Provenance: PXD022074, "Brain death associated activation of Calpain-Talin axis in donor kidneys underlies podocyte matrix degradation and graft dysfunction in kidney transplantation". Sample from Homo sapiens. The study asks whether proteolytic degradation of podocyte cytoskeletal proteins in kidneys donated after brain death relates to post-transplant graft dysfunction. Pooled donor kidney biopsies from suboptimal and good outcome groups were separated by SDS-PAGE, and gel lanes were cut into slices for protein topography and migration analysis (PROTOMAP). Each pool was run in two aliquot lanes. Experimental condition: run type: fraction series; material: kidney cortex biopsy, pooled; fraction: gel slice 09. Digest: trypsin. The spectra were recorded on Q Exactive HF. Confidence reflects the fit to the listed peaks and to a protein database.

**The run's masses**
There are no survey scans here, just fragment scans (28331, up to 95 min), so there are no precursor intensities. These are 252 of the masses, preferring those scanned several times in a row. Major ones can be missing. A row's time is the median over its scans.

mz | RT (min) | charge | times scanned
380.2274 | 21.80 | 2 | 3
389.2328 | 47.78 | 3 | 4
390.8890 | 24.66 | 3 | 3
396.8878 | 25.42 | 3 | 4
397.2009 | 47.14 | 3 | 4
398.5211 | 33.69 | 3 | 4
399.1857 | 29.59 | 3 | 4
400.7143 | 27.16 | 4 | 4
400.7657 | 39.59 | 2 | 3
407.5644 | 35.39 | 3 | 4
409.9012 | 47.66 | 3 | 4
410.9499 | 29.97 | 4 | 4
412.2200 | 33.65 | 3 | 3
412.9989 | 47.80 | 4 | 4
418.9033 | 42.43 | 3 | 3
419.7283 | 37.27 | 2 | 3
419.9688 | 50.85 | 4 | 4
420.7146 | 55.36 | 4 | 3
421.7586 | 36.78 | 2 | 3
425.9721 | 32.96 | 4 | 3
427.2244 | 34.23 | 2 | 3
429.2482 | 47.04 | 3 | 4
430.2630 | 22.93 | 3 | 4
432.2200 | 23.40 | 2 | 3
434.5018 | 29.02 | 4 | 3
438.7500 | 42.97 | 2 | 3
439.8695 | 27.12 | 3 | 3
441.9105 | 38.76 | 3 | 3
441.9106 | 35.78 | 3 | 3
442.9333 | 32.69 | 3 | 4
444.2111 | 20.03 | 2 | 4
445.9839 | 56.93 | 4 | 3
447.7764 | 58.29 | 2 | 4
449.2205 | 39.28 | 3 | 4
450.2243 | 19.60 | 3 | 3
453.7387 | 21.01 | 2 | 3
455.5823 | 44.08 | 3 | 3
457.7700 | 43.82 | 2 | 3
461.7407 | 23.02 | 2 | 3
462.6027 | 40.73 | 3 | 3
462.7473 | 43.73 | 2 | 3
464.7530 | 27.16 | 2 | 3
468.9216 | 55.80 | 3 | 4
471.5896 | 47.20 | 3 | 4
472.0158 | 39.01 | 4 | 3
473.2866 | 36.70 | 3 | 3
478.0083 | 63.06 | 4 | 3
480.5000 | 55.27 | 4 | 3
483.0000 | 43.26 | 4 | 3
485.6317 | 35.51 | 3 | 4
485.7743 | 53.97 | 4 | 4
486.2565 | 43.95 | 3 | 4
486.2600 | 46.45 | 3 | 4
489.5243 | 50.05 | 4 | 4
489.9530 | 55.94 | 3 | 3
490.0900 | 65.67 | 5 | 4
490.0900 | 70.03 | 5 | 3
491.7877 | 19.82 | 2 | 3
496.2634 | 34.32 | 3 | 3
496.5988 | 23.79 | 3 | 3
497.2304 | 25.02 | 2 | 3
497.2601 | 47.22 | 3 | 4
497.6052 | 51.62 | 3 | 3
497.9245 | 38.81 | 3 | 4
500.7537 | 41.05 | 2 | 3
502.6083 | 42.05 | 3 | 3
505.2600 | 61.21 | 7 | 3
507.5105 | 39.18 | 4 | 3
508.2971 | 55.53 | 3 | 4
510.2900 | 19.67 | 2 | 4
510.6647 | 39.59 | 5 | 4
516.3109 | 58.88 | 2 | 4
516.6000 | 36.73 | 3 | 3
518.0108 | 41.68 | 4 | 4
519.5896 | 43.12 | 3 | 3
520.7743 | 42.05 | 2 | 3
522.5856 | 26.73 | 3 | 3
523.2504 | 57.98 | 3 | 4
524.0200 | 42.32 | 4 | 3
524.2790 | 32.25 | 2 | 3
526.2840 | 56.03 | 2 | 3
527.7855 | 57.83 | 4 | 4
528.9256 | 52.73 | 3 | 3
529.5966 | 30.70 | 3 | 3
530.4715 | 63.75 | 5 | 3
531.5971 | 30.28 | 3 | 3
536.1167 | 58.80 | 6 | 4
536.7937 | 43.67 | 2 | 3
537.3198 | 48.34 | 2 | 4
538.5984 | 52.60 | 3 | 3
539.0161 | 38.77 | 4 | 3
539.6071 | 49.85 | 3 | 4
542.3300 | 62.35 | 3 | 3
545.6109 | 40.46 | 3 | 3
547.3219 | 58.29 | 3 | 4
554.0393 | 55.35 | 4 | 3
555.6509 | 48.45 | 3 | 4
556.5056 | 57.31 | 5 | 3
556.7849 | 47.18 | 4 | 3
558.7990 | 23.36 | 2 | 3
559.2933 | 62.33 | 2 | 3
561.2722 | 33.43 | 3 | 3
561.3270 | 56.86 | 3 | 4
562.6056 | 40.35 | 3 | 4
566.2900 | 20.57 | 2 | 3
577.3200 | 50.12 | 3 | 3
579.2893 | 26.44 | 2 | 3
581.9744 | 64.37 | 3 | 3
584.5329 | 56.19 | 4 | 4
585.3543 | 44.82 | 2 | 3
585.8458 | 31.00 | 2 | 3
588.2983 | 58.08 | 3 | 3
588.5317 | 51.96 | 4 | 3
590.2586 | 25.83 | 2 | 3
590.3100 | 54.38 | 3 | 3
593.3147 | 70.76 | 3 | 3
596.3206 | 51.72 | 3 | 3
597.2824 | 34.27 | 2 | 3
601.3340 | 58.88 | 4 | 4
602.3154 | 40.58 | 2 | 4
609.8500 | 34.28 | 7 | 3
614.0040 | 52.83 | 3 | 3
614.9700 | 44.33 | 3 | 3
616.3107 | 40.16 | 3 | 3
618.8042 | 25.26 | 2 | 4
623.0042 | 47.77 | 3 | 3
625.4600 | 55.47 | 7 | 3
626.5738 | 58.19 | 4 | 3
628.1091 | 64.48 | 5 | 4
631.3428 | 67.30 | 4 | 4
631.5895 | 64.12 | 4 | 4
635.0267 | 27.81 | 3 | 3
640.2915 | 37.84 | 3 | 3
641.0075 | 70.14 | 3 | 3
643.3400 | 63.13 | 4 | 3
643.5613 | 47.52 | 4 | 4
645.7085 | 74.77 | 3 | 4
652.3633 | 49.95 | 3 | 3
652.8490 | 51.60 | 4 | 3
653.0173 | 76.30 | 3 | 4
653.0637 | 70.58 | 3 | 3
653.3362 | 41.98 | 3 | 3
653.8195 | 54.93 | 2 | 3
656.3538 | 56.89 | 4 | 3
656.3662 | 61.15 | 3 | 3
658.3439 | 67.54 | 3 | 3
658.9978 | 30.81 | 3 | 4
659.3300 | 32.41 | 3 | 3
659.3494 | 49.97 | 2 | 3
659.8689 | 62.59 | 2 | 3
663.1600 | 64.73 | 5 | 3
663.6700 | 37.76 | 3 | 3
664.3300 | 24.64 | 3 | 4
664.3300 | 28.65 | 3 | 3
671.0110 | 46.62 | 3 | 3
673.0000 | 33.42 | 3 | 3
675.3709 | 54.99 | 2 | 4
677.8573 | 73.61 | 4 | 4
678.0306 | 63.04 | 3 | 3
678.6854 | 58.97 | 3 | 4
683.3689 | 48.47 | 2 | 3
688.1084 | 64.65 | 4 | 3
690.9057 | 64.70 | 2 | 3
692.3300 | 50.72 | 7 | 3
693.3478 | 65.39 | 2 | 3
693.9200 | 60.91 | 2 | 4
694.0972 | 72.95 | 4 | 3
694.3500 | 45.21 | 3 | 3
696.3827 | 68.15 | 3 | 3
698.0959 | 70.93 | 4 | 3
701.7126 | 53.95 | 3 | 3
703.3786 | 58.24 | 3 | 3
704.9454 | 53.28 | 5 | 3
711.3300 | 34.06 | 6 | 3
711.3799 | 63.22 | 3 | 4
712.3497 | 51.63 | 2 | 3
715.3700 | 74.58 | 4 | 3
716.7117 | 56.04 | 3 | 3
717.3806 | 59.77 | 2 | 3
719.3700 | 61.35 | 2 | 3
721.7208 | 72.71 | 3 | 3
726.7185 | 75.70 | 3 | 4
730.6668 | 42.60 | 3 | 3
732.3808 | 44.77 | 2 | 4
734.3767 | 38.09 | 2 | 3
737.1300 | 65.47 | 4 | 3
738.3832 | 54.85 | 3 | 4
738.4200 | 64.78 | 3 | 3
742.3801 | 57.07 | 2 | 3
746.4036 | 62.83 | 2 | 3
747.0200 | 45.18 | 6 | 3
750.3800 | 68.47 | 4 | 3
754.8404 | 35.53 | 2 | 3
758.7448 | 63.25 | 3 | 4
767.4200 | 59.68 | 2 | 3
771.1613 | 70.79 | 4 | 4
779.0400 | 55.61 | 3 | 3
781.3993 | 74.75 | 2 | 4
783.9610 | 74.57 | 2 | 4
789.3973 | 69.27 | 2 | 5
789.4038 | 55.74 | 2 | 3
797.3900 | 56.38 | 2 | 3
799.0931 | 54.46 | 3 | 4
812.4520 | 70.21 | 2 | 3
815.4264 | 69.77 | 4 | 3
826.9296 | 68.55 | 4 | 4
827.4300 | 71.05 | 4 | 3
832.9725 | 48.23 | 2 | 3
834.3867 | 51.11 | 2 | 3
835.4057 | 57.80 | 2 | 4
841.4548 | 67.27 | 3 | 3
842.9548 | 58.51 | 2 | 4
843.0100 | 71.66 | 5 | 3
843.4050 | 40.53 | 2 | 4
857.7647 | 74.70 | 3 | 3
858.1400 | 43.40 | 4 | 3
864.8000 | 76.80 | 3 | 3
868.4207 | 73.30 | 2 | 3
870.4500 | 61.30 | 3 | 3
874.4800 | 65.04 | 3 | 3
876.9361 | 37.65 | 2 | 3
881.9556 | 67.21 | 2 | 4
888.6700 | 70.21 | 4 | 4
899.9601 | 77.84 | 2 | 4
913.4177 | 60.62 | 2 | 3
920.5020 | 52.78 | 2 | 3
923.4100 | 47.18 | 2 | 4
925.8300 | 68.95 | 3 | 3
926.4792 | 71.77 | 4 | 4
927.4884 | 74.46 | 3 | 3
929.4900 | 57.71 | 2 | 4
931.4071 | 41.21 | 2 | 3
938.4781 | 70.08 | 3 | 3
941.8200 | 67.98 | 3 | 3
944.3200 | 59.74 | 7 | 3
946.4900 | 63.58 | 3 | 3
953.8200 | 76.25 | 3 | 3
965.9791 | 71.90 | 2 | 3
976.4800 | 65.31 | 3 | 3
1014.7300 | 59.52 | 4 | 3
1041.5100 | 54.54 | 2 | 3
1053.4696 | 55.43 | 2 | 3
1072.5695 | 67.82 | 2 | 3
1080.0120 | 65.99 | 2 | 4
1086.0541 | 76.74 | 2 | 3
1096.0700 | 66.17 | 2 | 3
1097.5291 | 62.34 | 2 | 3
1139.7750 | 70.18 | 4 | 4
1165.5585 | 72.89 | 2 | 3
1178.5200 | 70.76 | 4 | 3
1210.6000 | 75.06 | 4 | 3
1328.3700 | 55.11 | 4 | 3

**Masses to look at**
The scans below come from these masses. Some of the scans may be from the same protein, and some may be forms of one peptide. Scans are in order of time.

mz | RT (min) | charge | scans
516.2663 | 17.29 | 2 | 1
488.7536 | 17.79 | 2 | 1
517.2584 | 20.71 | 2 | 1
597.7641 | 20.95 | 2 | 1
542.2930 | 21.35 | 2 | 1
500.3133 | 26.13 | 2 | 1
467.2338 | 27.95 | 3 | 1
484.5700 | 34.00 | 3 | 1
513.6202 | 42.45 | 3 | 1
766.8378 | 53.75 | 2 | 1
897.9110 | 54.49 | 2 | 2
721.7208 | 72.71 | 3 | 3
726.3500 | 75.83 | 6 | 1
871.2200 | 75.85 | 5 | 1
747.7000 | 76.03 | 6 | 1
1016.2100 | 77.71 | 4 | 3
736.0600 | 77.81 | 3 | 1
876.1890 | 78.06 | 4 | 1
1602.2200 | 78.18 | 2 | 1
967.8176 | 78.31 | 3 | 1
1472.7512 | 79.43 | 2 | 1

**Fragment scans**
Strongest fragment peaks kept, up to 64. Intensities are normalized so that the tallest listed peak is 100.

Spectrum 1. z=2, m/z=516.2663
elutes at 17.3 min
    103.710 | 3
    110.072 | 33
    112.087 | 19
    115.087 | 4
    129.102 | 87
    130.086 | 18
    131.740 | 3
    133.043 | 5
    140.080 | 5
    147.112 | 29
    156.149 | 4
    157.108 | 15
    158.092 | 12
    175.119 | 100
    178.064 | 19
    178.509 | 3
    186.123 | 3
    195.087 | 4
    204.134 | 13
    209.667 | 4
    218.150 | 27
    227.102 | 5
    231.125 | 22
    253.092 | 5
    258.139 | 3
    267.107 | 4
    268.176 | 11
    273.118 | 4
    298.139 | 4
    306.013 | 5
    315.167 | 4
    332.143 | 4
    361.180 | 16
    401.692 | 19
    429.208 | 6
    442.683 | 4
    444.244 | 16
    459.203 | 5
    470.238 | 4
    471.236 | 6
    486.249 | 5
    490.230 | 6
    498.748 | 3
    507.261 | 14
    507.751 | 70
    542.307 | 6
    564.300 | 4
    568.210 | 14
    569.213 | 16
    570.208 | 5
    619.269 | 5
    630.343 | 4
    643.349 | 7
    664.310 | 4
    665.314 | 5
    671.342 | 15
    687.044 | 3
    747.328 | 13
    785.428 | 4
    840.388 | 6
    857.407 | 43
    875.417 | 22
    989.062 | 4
Fragment ions:
ion	m/z
y1	175.119
y3	361.180
y4	490.230
y5	619.269
y6	747.328
y7	875.417
b4	542.307
b5	671.342
b7	857.407
b7++	429.208
y1-H2O	157.108
y1-NH3	158.092
y2-NH3	273.118
b2-NH3	268.176
b7-NH3	840.388
a5	643.349
precursor-H2O++	507.261
precursor-NH3++	507.751
immonium R-NH3	112.087
Candidate sequences:
#1 RKQEEADR | 0.99
From: Caldesmon (CALD1, Q05682)

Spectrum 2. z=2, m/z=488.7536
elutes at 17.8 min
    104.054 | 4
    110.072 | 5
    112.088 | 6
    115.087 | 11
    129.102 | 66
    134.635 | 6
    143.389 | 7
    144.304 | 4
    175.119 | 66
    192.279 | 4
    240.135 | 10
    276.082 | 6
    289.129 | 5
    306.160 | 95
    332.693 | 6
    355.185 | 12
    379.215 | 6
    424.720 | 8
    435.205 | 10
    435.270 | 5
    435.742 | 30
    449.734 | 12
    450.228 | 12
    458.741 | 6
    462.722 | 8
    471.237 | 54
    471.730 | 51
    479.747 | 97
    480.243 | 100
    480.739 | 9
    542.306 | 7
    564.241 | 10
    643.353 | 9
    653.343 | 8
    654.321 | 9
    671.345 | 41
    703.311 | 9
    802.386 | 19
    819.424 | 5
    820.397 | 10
Fragment ions:
ion	m/z
y1	175.119
y2	306.160
y3	435.205
y4	564.241
y6++	424.720
b4	542.306
b5	671.345
b6	802.386
y2-NH3	289.129
y5-NH3	703.311
b2-NH3	240.135
b5-H2O	653.343
b5-NH3	654.321
a5	643.353
precursor-H2O++	479.747
precursor-NH3++	480.243
immonium M	104.054
immonium R-NH3	112.088
Candidate sequences:
#1 QKREEMR | 0.98
From: Caldesmon (CALD1, Q05682)

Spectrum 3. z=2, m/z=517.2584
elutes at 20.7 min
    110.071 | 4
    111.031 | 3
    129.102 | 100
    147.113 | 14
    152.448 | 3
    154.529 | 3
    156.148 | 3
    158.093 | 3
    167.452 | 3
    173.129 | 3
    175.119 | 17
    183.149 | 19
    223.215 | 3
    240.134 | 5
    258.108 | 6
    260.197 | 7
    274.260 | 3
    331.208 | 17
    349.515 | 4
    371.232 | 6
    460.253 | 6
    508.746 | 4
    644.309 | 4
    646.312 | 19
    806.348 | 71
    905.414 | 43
Fragment ions:
ion	m/z
y1	175.119
y3	331.208
y4	460.253
y6	646.312
y7	806.348
y8	905.414
y1-NH3	158.093
precursor-NH3++	508.746
Candidate sequences:
#1 KVC(cam)GEEGVR | 0.99
From: Epidermal growth factor receptor kinase substrate 8-like protein 2 (EPS8L2, Q9H6S3)

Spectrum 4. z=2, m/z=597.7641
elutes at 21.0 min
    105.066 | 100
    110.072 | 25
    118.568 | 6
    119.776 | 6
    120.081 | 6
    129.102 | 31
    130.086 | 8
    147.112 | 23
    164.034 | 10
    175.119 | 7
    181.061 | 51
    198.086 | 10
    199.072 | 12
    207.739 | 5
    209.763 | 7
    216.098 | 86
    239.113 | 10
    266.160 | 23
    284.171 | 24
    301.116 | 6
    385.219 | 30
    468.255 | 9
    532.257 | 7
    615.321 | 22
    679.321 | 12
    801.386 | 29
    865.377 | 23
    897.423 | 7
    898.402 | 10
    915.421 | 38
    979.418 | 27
Fragment ions:
ion	m/z
y1	147.112
y2	284.171
y3	385.219
y4	532.257
y5	679.321
y7	865.377
y8	979.418
b2	216.098
y1-H2O	129.102
y1-NH3	130.086
y2-H2O	266.160
y4-CH4SO	468.255
y5-CH4SO	615.321
y7-CH4SO	801.386
b2-H2O	198.086
b2-NH3	199.072
int. TH	239.113
int. NGE	301.116
immonium H	110.072
immonium F	120.081
Candidate sequences:
#1 SQNGEFM(ox)THK | 0.99
From: Caldesmon (CALD1, Q05682)

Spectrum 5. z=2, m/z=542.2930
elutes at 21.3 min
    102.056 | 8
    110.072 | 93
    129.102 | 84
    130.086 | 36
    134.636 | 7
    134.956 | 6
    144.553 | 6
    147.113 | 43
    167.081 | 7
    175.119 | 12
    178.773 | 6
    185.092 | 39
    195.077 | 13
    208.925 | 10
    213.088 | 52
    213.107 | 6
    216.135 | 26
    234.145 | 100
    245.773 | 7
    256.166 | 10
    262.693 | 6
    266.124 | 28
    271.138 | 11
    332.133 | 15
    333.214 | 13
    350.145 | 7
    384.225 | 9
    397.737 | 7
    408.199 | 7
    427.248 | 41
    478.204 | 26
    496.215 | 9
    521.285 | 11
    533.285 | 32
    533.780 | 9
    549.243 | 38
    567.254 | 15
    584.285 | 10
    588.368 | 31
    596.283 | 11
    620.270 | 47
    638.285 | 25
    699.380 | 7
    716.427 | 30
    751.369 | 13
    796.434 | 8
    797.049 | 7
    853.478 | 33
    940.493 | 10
Fragment ions:
ion	m/z
y1	147.113
y2	234.145
y3	333.214
y6	588.368
y7	716.427
y8	853.478
y8++	427.248
b4	496.215
b5	567.254
b6	638.285
b7	751.369
y1-H2O	129.102
y1-NH3	130.086
y2-H2O	216.135
b2-H2O	213.088
b3-H2O	350.145
b4-H2O	478.204
b5-H2O	549.243
b6-H2O	620.270
a1	102.056
precursor-H2O++	533.285
precursor-NH3++	533.780
int. AAI	256.166
int. HQ	266.124
int. QAA	271.138
int. QAAI	384.225
int. HQAA	408.199
immonium H	110.072
Candidate sequences:
#1 (ac)-STHQAAIVSK | 0.85
#2 something unlisted | 0.15
From: Caldesmon (CALD1, Q05682)

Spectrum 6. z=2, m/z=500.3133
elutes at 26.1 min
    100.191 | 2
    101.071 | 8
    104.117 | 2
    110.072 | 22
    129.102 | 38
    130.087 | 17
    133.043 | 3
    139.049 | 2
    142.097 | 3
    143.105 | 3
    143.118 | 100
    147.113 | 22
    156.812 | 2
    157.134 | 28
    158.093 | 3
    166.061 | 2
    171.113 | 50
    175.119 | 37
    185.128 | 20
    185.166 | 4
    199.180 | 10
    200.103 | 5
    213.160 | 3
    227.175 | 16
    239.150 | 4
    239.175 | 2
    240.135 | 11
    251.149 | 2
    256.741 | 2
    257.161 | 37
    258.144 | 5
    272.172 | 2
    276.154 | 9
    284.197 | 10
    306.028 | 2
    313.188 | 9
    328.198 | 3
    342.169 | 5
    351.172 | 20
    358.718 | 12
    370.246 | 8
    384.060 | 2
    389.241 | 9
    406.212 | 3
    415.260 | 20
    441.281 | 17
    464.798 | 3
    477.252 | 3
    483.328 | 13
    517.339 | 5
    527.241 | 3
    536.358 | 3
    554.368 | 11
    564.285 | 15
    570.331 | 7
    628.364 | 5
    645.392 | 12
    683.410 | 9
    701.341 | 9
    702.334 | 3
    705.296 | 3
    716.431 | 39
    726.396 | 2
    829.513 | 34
Fragment ions:
ion	m/z
y1	147.113
y2	276.154
y3	389.241
y4	517.339
y5	645.392
y6	716.431
y6++	358.718
y7	829.513
y7++	415.260
y8++	464.798
b2	171.113
b3	284.197
y1-H2O	129.102
y1-NH3	130.087
y2-H2O	258.144
y5-NH3	628.364
a2	143.118
int. VL-CO	185.166
int. AQ	200.103
int. VL	213.160
int. QK	257.161
int. LAQ	313.188
int. AQK	328.198
int. QKI	370.246
int. LAQK	441.281
immonium Q	101.071
Candidate sequences:
#1 AVLAQKIEK | 0.99
From: Epidermal growth factor receptor kinase substrate 8-like protein 2 (EPS8L2, Q9H6S3)
Likely co-fragmented peptide: ALIHSAC(cam)VK, charge 2, m/z 499.78; its peaks: b2 185.128, y3 406.212, y4 477.252, y5 564.285, y6 701.341

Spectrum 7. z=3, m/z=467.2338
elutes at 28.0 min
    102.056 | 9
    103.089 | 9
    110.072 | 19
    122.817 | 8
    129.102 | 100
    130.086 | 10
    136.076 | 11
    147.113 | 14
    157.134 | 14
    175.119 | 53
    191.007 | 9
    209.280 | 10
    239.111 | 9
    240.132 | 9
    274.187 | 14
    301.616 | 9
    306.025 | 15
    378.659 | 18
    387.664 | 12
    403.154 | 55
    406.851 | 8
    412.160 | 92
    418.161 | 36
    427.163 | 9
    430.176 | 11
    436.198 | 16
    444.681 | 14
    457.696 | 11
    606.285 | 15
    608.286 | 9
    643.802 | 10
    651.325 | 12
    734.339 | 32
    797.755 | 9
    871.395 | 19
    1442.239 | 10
Fragment ions:
ion	m/z
y1	175.119
y4	606.285
y5	734.339
y6	871.395
y6++	436.198
y9++	608.286
y10++	643.802
a2	157.134
immonium E	102.056
immonium H	110.072
immonium Y	136.076
Candidate sequences:
#1 LASEKHQHMYR | 0.99
From: Carnitine O-palmitoyltransferase 1, liver isoform (CPT1A, P50416)

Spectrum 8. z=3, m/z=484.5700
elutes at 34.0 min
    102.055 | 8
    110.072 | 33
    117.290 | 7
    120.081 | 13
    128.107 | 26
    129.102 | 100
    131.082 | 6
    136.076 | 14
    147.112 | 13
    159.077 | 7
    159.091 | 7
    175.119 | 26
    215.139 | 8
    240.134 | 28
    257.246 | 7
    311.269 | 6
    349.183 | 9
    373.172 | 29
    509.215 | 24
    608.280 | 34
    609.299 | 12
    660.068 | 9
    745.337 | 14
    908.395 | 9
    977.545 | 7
Fragment ions: nothing assigned
Candidate sequences: no peptide assigned

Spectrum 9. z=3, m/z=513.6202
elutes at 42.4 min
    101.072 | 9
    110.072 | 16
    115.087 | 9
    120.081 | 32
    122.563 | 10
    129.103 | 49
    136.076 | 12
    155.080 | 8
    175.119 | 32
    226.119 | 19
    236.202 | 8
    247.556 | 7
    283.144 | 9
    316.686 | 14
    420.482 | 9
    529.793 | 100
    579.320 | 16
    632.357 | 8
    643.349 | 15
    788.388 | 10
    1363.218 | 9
Fragment ions:
ion	m/z
y1	175.119
y5	632.357
y5++	316.686
y9++	529.793
y10++	579.320
y11++	643.349
a2	129.103
int. GP	155.080
int. PQ	226.119
immonium Q	101.072
immonium F	120.081
Candidate sequences:
#1 VGPQVPLSEPGFRR | 0.90
From: Epidermal growth factor receptor kinase substrate 8-like protein 2 (EPS8L2, Q9H6S3)

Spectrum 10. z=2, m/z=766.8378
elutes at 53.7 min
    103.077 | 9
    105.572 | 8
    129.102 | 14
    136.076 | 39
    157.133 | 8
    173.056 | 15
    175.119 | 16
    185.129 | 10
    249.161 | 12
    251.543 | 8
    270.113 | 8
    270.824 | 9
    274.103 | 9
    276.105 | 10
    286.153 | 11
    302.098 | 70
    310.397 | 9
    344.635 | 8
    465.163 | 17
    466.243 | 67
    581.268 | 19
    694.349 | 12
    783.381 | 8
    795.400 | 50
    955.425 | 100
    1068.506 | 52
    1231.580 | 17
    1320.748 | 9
Fragment ions:
ion	m/z
y1	175.119
y3	466.243
y4	581.268
y5	694.349
y6	795.400
y7	955.425
y8	1068.506
y9	1231.580
b2	173.056
b3	302.098
b4	465.163
y2-NH3	286.153
a3	274.103
immonium Y	136.076
Candidate sequences:
#1 N(deam)GEYLC(cam)TLDYQR | 0.98
From: Actin-binding LIM protein 1 (ABLIM1, O14639)

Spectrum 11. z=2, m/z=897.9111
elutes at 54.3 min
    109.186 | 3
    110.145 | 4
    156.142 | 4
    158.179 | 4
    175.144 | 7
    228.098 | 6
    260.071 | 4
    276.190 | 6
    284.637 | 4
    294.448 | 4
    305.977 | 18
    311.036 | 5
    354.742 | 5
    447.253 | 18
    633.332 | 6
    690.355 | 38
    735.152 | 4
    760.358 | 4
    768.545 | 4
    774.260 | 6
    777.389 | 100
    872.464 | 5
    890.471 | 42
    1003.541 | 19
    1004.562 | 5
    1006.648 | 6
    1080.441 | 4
Fragment ions:
ion	m/z
y10	1080.441
b8	872.464
Candidate sequences:
#1 EKDVNKSASDDQSDQK via the M+1 peak | 0.55
#2 something unlisted | 0.45
From: Prolyl 4-hydroxylase subunit alpha-1 (P4HA1, P13674), if the peptide is right

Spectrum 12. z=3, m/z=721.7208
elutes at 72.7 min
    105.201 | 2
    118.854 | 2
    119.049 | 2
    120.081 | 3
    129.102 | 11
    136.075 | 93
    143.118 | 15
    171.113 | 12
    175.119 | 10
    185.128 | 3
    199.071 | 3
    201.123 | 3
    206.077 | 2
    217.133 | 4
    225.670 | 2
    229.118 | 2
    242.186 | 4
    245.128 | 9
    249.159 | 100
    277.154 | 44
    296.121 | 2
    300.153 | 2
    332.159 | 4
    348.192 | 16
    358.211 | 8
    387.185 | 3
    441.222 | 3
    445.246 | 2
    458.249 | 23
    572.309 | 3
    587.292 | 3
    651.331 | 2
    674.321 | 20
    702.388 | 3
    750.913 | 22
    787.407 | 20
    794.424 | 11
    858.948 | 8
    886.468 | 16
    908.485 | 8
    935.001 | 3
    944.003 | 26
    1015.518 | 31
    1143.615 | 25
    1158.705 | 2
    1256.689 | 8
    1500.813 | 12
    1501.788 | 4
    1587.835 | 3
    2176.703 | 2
Fragment ions:
ion	m/z
y1	175.119
y3	458.249
y4	587.292
y5	674.321
y6	787.407
y7	886.468
y8	1015.518
y9	1143.615
y9++	572.309
y10	1256.689
y11++	702.388
y12	1500.813
y12++	750.913
y13	1587.835
y13++	794.424
y14++	858.948
y15++	908.485
y16++	944.003
b2	277.154
b3	348.192
y3-NH3	441.222
y16-H2O++	935.001
a2	249.159
int. AV-CO	143.118
int. AV	171.113
int. LA	185.128
int. LS	201.123
int. PF-CO	217.133
int. VE	229.118
int. LK	242.186
int. PF	245.128
int. AVE	300.153
int. SPF	332.159
int. PFL	358.211
int. AVES	387.185
int. SPFL	445.246
immonium F	120.081
immonium Y	136.075
Candidate sequences:
#1 YLAVESPFLKEVLSEPWR | 0.99
From: Carnitine O-palmitoyltransferase 1, liver isoform (CPT1A, P50416)

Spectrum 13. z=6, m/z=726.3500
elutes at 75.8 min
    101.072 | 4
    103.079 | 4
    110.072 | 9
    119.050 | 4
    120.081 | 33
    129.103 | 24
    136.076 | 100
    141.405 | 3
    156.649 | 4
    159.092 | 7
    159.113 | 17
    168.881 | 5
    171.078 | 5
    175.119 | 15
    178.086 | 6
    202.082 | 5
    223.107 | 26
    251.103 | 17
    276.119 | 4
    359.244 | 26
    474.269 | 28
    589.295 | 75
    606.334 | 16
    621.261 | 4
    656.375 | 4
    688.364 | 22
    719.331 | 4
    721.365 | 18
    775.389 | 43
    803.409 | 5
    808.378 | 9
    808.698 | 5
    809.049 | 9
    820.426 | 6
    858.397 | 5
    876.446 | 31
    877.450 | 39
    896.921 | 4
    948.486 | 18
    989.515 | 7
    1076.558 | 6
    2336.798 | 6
Fragment ions:
ion	m/z
y1	175.119
y3	359.244
y4	474.269
y5	589.295
y6	688.364
y7	775.389
y8	876.446
b2	251.103
a2	223.107
int. SN	202.082
immonium Q	101.072
immonium H	110.072
immonium F	120.081
immonium Y	136.076
y8 M+1	877.450
Candidate sequences:
#1 YSNSN(deam)VIMHETSQYHVQHLATFIMDKSEAITSVDDAIR via the M+1 peak | 0.20
#2 YSN(deam)SNVIMHETSQYHVQHLATFIMDKSEAITSVDDAIR via the M+1 peak | 0.15
#3 YSNSNVIMHETSQYHVQHLATFIMDKSEAITSVDDAIR via the M+2 peak | 0.15
#4 something unlisted | 0.50
From: Epidermal growth factor receptor kinase substrate 8-like protein 2 (EPS8L2, Q9H6S3), if the peptide is right

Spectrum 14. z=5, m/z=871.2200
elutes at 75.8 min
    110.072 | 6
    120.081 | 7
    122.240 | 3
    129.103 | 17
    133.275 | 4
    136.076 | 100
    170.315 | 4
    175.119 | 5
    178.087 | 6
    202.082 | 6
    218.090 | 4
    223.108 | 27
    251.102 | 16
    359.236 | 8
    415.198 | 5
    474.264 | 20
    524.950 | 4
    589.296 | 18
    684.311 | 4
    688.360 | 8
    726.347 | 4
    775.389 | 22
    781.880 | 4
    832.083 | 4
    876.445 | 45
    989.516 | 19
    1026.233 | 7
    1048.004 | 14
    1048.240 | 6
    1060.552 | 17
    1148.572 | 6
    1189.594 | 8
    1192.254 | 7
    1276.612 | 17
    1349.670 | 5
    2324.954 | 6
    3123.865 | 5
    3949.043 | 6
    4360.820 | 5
Fragment ions:
ion	m/z
y1	175.119
y3	359.236
y4	474.264
y5	589.296
y6	688.360
y7	775.389
y8	876.445
y9	989.516
y10	1060.552
y11	1189.594
y12	1276.612
b2	251.102
a2	223.108
int. SN	202.082
immonium H	110.072
immonium F	120.081
immonium Y	136.076
Candidate sequences:
#1 YSNSNVIMHETSQYHVQHLATFIMDKSEAITSVDDAIR via the M+1 peak | 0.30
#2 YSNSNVIMHETSQYHVQ(deam)HLATFIMDKSEAITSVDDAIR | 0.15
#3 YSNSN(deam)VIMHETSQYHVQHLATFIMDKSEAITSVDDAIR | 0.15
#4 YSN(deam)SNVIMHETSQYHVQHLATFIMDKSEAITSVDDAIR | 0.15
#5 something unlisted | 0.25
From: Epidermal growth factor receptor kinase substrate 8-like protein 2 (EPS8L2, Q9H6S3), if the peptide is right

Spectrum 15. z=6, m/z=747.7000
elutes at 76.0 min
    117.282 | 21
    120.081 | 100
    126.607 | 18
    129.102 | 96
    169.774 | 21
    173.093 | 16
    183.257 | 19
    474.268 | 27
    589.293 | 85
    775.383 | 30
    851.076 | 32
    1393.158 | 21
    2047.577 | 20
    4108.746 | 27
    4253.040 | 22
Fragment ions:
ion	m/z
y4	474.268
y5	589.293
y7	775.383
int. AT	173.093
immonium F	120.081
Candidate sequences:
#1 KYSNSNVIMHETSQYHVQHLATFIMDKSEAITSVDDAIR via the M+2 peak | 0.20
#2 KYSNSN(deam)VIMHETSQYHVQHLATFIMDKSEAITSVDDAIR via the M+1 peak | 0.15
#3 KYSN(deam)SNVIMHETSQYHVQHLATFIMDKSEAITSVDDAIR via the M+1 peak | 0.15
#4 something unlisted | 0.50
From: Epidermal growth factor receptor kinase substrate 8-like protein 2 (EPS8L2, Q9H6S3), if the peptide is right

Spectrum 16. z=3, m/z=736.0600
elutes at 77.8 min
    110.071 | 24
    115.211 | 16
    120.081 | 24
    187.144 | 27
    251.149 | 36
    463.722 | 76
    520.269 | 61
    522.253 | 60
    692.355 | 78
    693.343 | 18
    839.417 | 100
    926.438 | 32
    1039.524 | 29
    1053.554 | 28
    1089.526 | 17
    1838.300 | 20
Fragment ions:
ion	m/z
y5	522.253
y7	692.355
y8	839.417
y10	1053.554
b2	251.149
b8	926.438
b8++	463.722
b9	1039.524
b9++	520.269
b6-NH3	693.343
immonium H	110.071
immonium F	120.081
Candidate sequences:
#1 HLKEAMTDIITLFGLSSNSK via the M+1 peak | 0.90
From: Carnitine O-palmitoyltransferase 1, liver isoform (CPT1A, P50416)

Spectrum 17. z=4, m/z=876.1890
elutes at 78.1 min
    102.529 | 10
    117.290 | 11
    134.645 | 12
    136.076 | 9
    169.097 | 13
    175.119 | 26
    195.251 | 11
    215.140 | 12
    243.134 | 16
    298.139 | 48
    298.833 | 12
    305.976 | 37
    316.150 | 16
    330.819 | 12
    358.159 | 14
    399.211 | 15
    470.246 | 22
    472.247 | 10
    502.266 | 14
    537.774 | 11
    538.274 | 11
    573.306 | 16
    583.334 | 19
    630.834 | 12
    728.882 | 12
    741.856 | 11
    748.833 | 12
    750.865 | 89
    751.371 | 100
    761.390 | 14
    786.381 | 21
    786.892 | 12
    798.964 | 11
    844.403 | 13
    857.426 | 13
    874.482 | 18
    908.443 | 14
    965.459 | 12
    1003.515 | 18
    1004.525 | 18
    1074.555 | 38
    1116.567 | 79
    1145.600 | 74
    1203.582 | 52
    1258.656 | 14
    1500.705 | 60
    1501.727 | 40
Fragment ions:
ion	m/z
y1	175.119
y3	399.211
y4	470.246
y5	583.334
y9	1116.567
y10	1203.582
y13	1500.705
y13++	750.865
y14++	786.381
b7	761.390
b8	874.482
b9	1003.515
b9++	502.266
b10	1074.555
b10++	537.774
b11	1145.600
b11++	573.306
b12	1258.656
y13-H2O++	741.856
b14-H2O++	728.882
int. AP	169.097
int. LT	215.140
int. EI	243.134
int. PAE	298.139
int. TDV	316.150
int. LED	358.159
immonium Y	136.076
b10++ M+1	538.274
y13++ M+1	751.371
b9 M+1	1004.525
Candidate sequences:
#1 FREIAGSLEAALTDVLEDAPAESPYC(cam)LLASHR | 0.90
From: Conserved oligomeric Golgi complex subunit 2 (COG2, Q14746)

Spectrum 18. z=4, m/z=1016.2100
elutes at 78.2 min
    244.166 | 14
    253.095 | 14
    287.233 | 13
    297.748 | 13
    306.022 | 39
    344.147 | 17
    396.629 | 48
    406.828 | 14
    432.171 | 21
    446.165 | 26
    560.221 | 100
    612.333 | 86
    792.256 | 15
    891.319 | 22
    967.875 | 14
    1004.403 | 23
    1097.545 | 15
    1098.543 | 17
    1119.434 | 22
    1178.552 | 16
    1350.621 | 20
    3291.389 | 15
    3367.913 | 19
Fragment ions: nothing assigned
Candidate sequences: no peptide assigned

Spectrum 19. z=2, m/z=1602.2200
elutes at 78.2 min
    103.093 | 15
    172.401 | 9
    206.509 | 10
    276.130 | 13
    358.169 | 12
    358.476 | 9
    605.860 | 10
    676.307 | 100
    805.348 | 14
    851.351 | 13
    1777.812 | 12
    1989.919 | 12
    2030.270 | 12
Fragment ions:
ion	m/z
y6	676.307
y7	805.348
b3	358.169
Candidate sequences:
#1 TQQFFDEMADPDLLEESSSLLEPSEMGR via the M+2 peak | 0.60
#2 something unlisted | 0.40
From: V-type proton ATPase 116 kDa subunit a 1 (ATP6V0A1, Q93050), if the peptide is right

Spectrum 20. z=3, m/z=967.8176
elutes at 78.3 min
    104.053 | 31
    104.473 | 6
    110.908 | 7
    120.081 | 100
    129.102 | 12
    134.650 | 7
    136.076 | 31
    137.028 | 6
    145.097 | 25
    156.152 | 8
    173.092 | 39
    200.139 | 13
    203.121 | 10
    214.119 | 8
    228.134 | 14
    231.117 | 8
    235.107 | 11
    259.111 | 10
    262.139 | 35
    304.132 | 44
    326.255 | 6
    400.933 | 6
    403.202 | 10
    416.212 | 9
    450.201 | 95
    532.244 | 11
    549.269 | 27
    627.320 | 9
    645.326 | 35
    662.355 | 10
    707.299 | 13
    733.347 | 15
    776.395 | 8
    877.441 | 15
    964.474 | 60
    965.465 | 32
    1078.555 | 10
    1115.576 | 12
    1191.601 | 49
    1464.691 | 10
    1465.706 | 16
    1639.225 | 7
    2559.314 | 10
Fragment ions:
ion	m/z
y2	262.139
y4	450.201
y5	549.269
y6	662.355
y7	776.395
y8	877.441
y9	964.474
y11	1191.601
b2	173.092
b3	304.132
b4	403.202
b5	532.244
b6	645.326
b10	1115.576
b13	1464.691
y1-H2O	129.102
b6-H2O	627.320
a2	145.097
int. IN-CO	200.139
int. MV-CO	203.121
int. VN	214.119
int. IN	228.134
int. MV	231.117
int. YA	235.107
int. NLST	416.212
immonium M	104.053
immonium F	120.081
immonium Y	136.076
b13 M+1	1465.706
Candidate sequences:
#1 TAMVELINKDYADFVNLSTNLVGMDK | 0.99
From: Conserved oligomeric Golgi complex subunit 2 (COG2, Q14746)

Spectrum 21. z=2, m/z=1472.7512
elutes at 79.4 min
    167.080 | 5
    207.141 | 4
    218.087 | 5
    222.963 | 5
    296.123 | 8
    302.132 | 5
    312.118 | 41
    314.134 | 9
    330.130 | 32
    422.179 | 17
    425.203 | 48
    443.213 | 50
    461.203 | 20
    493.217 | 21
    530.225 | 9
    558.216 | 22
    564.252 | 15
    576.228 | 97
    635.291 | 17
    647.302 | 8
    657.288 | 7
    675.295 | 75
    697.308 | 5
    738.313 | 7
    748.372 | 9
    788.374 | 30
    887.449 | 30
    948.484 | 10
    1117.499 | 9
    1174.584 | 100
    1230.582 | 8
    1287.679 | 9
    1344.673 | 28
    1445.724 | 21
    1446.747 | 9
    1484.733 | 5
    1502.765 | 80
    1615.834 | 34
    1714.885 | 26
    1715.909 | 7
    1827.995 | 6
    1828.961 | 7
Fragment ions:
ion	m/z
y3	422.179
y4	493.217
y5	564.252
y6	635.291
y7	748.372
y9	948.484
y11	1174.584
y12	1287.679
y13	1344.673
y14	1445.724
y15	1502.765
y16	1615.834
y17	1714.885
y18	1827.995
b3	330.130
b4	443.213
b10	1117.499
b11	1230.582
y15-H2O	1484.733
b3-H2O	312.118
b4-H2O	425.203
b7-H2O	738.313
a3	302.132
int. PSE-H2O	296.123
int. PSE	314.134
int. PSEF	461.203
int. PSEFD	576.228
int. PSEFDV	675.295
Candidate sequences:
#1 (ac)-ADTLPSEFDVIVIGTGLPESIIAAAC(cam)SR | 0.99
From: Rab proteins geranylgeranyltransferase component A 1 (CHM, P24386)

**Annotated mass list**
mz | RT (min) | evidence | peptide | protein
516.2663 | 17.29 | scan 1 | RKQEEADR | CALD1
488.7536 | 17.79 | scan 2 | QKREEMR | CALD1
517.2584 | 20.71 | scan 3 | KVC(cam)GEEGVR | EPS8L2
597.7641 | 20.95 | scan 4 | SQNGEFM(ox)THK | CALD1
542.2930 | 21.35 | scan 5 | (ac)-STHQAAIVSK | CALD1
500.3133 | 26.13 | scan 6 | AVLAQKIEK | EPS8L2
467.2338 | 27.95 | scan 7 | LASEKHQHMYR | CPT1A
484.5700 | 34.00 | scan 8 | unknown | -
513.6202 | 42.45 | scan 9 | VGPQVPLSEPGFRR | EPS8L2
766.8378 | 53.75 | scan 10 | N(deam)GEYLC(cam)TLDYQR | ABLIM1
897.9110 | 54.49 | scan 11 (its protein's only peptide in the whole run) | EKDVNKSASDDQSDQK via the M+1 peak (uncertain) | P4HA1, if the peptide is right (rests on one peptide)
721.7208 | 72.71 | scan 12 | YLAVESPFLKEVLSEPWR | CPT1A
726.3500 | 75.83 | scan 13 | YSNSN(deam)VIMHETSQYHVQHLATFIMDKSEAITSVDDAIR via the M+1 peak (only a guess) | EPS8L2, if the peptide is right
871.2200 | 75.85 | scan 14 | YSNSNVIMHETSQYHVQHLATFIMDKSEAITSVDDAIR via the M+1 peak (only a guess) | EPS8L2, if the peptide is right
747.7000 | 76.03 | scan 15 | KYSNSNVIMHETSQYHVQHLATFIMDKSEAITSVDDAIR via the M+2 peak (only a guess) | EPS8L2, if the peptide is right
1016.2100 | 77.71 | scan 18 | unknown | -
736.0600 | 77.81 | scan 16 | HLKEAMTDIITLFGLSSNSK via the M+1 peak | CPT1A
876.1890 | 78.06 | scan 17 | FREIAGSLEAALTDVLEDAPAESPYC(cam)LLASHR | COG2
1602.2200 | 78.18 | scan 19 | TQQFFDEMADPDLLEESSSLLEPSEMGR via the M+2 peak (uncertain) | ATP6V0A1, if the peptide is right
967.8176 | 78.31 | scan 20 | TAMVELINKDYADFVNLSTNLVGMDK | COG2
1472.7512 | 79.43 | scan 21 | (ac)-ADTLPSEFDVIVIGTGLPESIIAAAC(cam)SR | CHM

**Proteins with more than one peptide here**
- Scans 1, 2, 4 and 5: 4 peptides of Caldesmon (CALD1, Q05682). These scans cover residues 13-19, 493-502, 586-593 and 665-674 of its 793 residues.
- Scans 3, 6 and 9: 3 peptides of Epidermal growth factor receptor kinase substrate 8-like protein 2 (EPS8L2, Q9H6S3). These scans cover residues 224-237, 246-254 and 668-676 of its 715 residues. Scans 13, 14 and 15 may belong here too.
- Scans 7, 12 and 16: 3 peptides of Carnitine O-palmitoyltransferase 1, liver isoform (CPT1A, P50416). These scans cover residues 635-645, 666-683 and 753-772 of its 773 residues.
- Scans 17 and 20: 2 peptides of Conserved oligomeric Golgi complex subunit 2 (COG2, Q14746). These scans cover residues 58-83 and 390-421 of its 738 residues.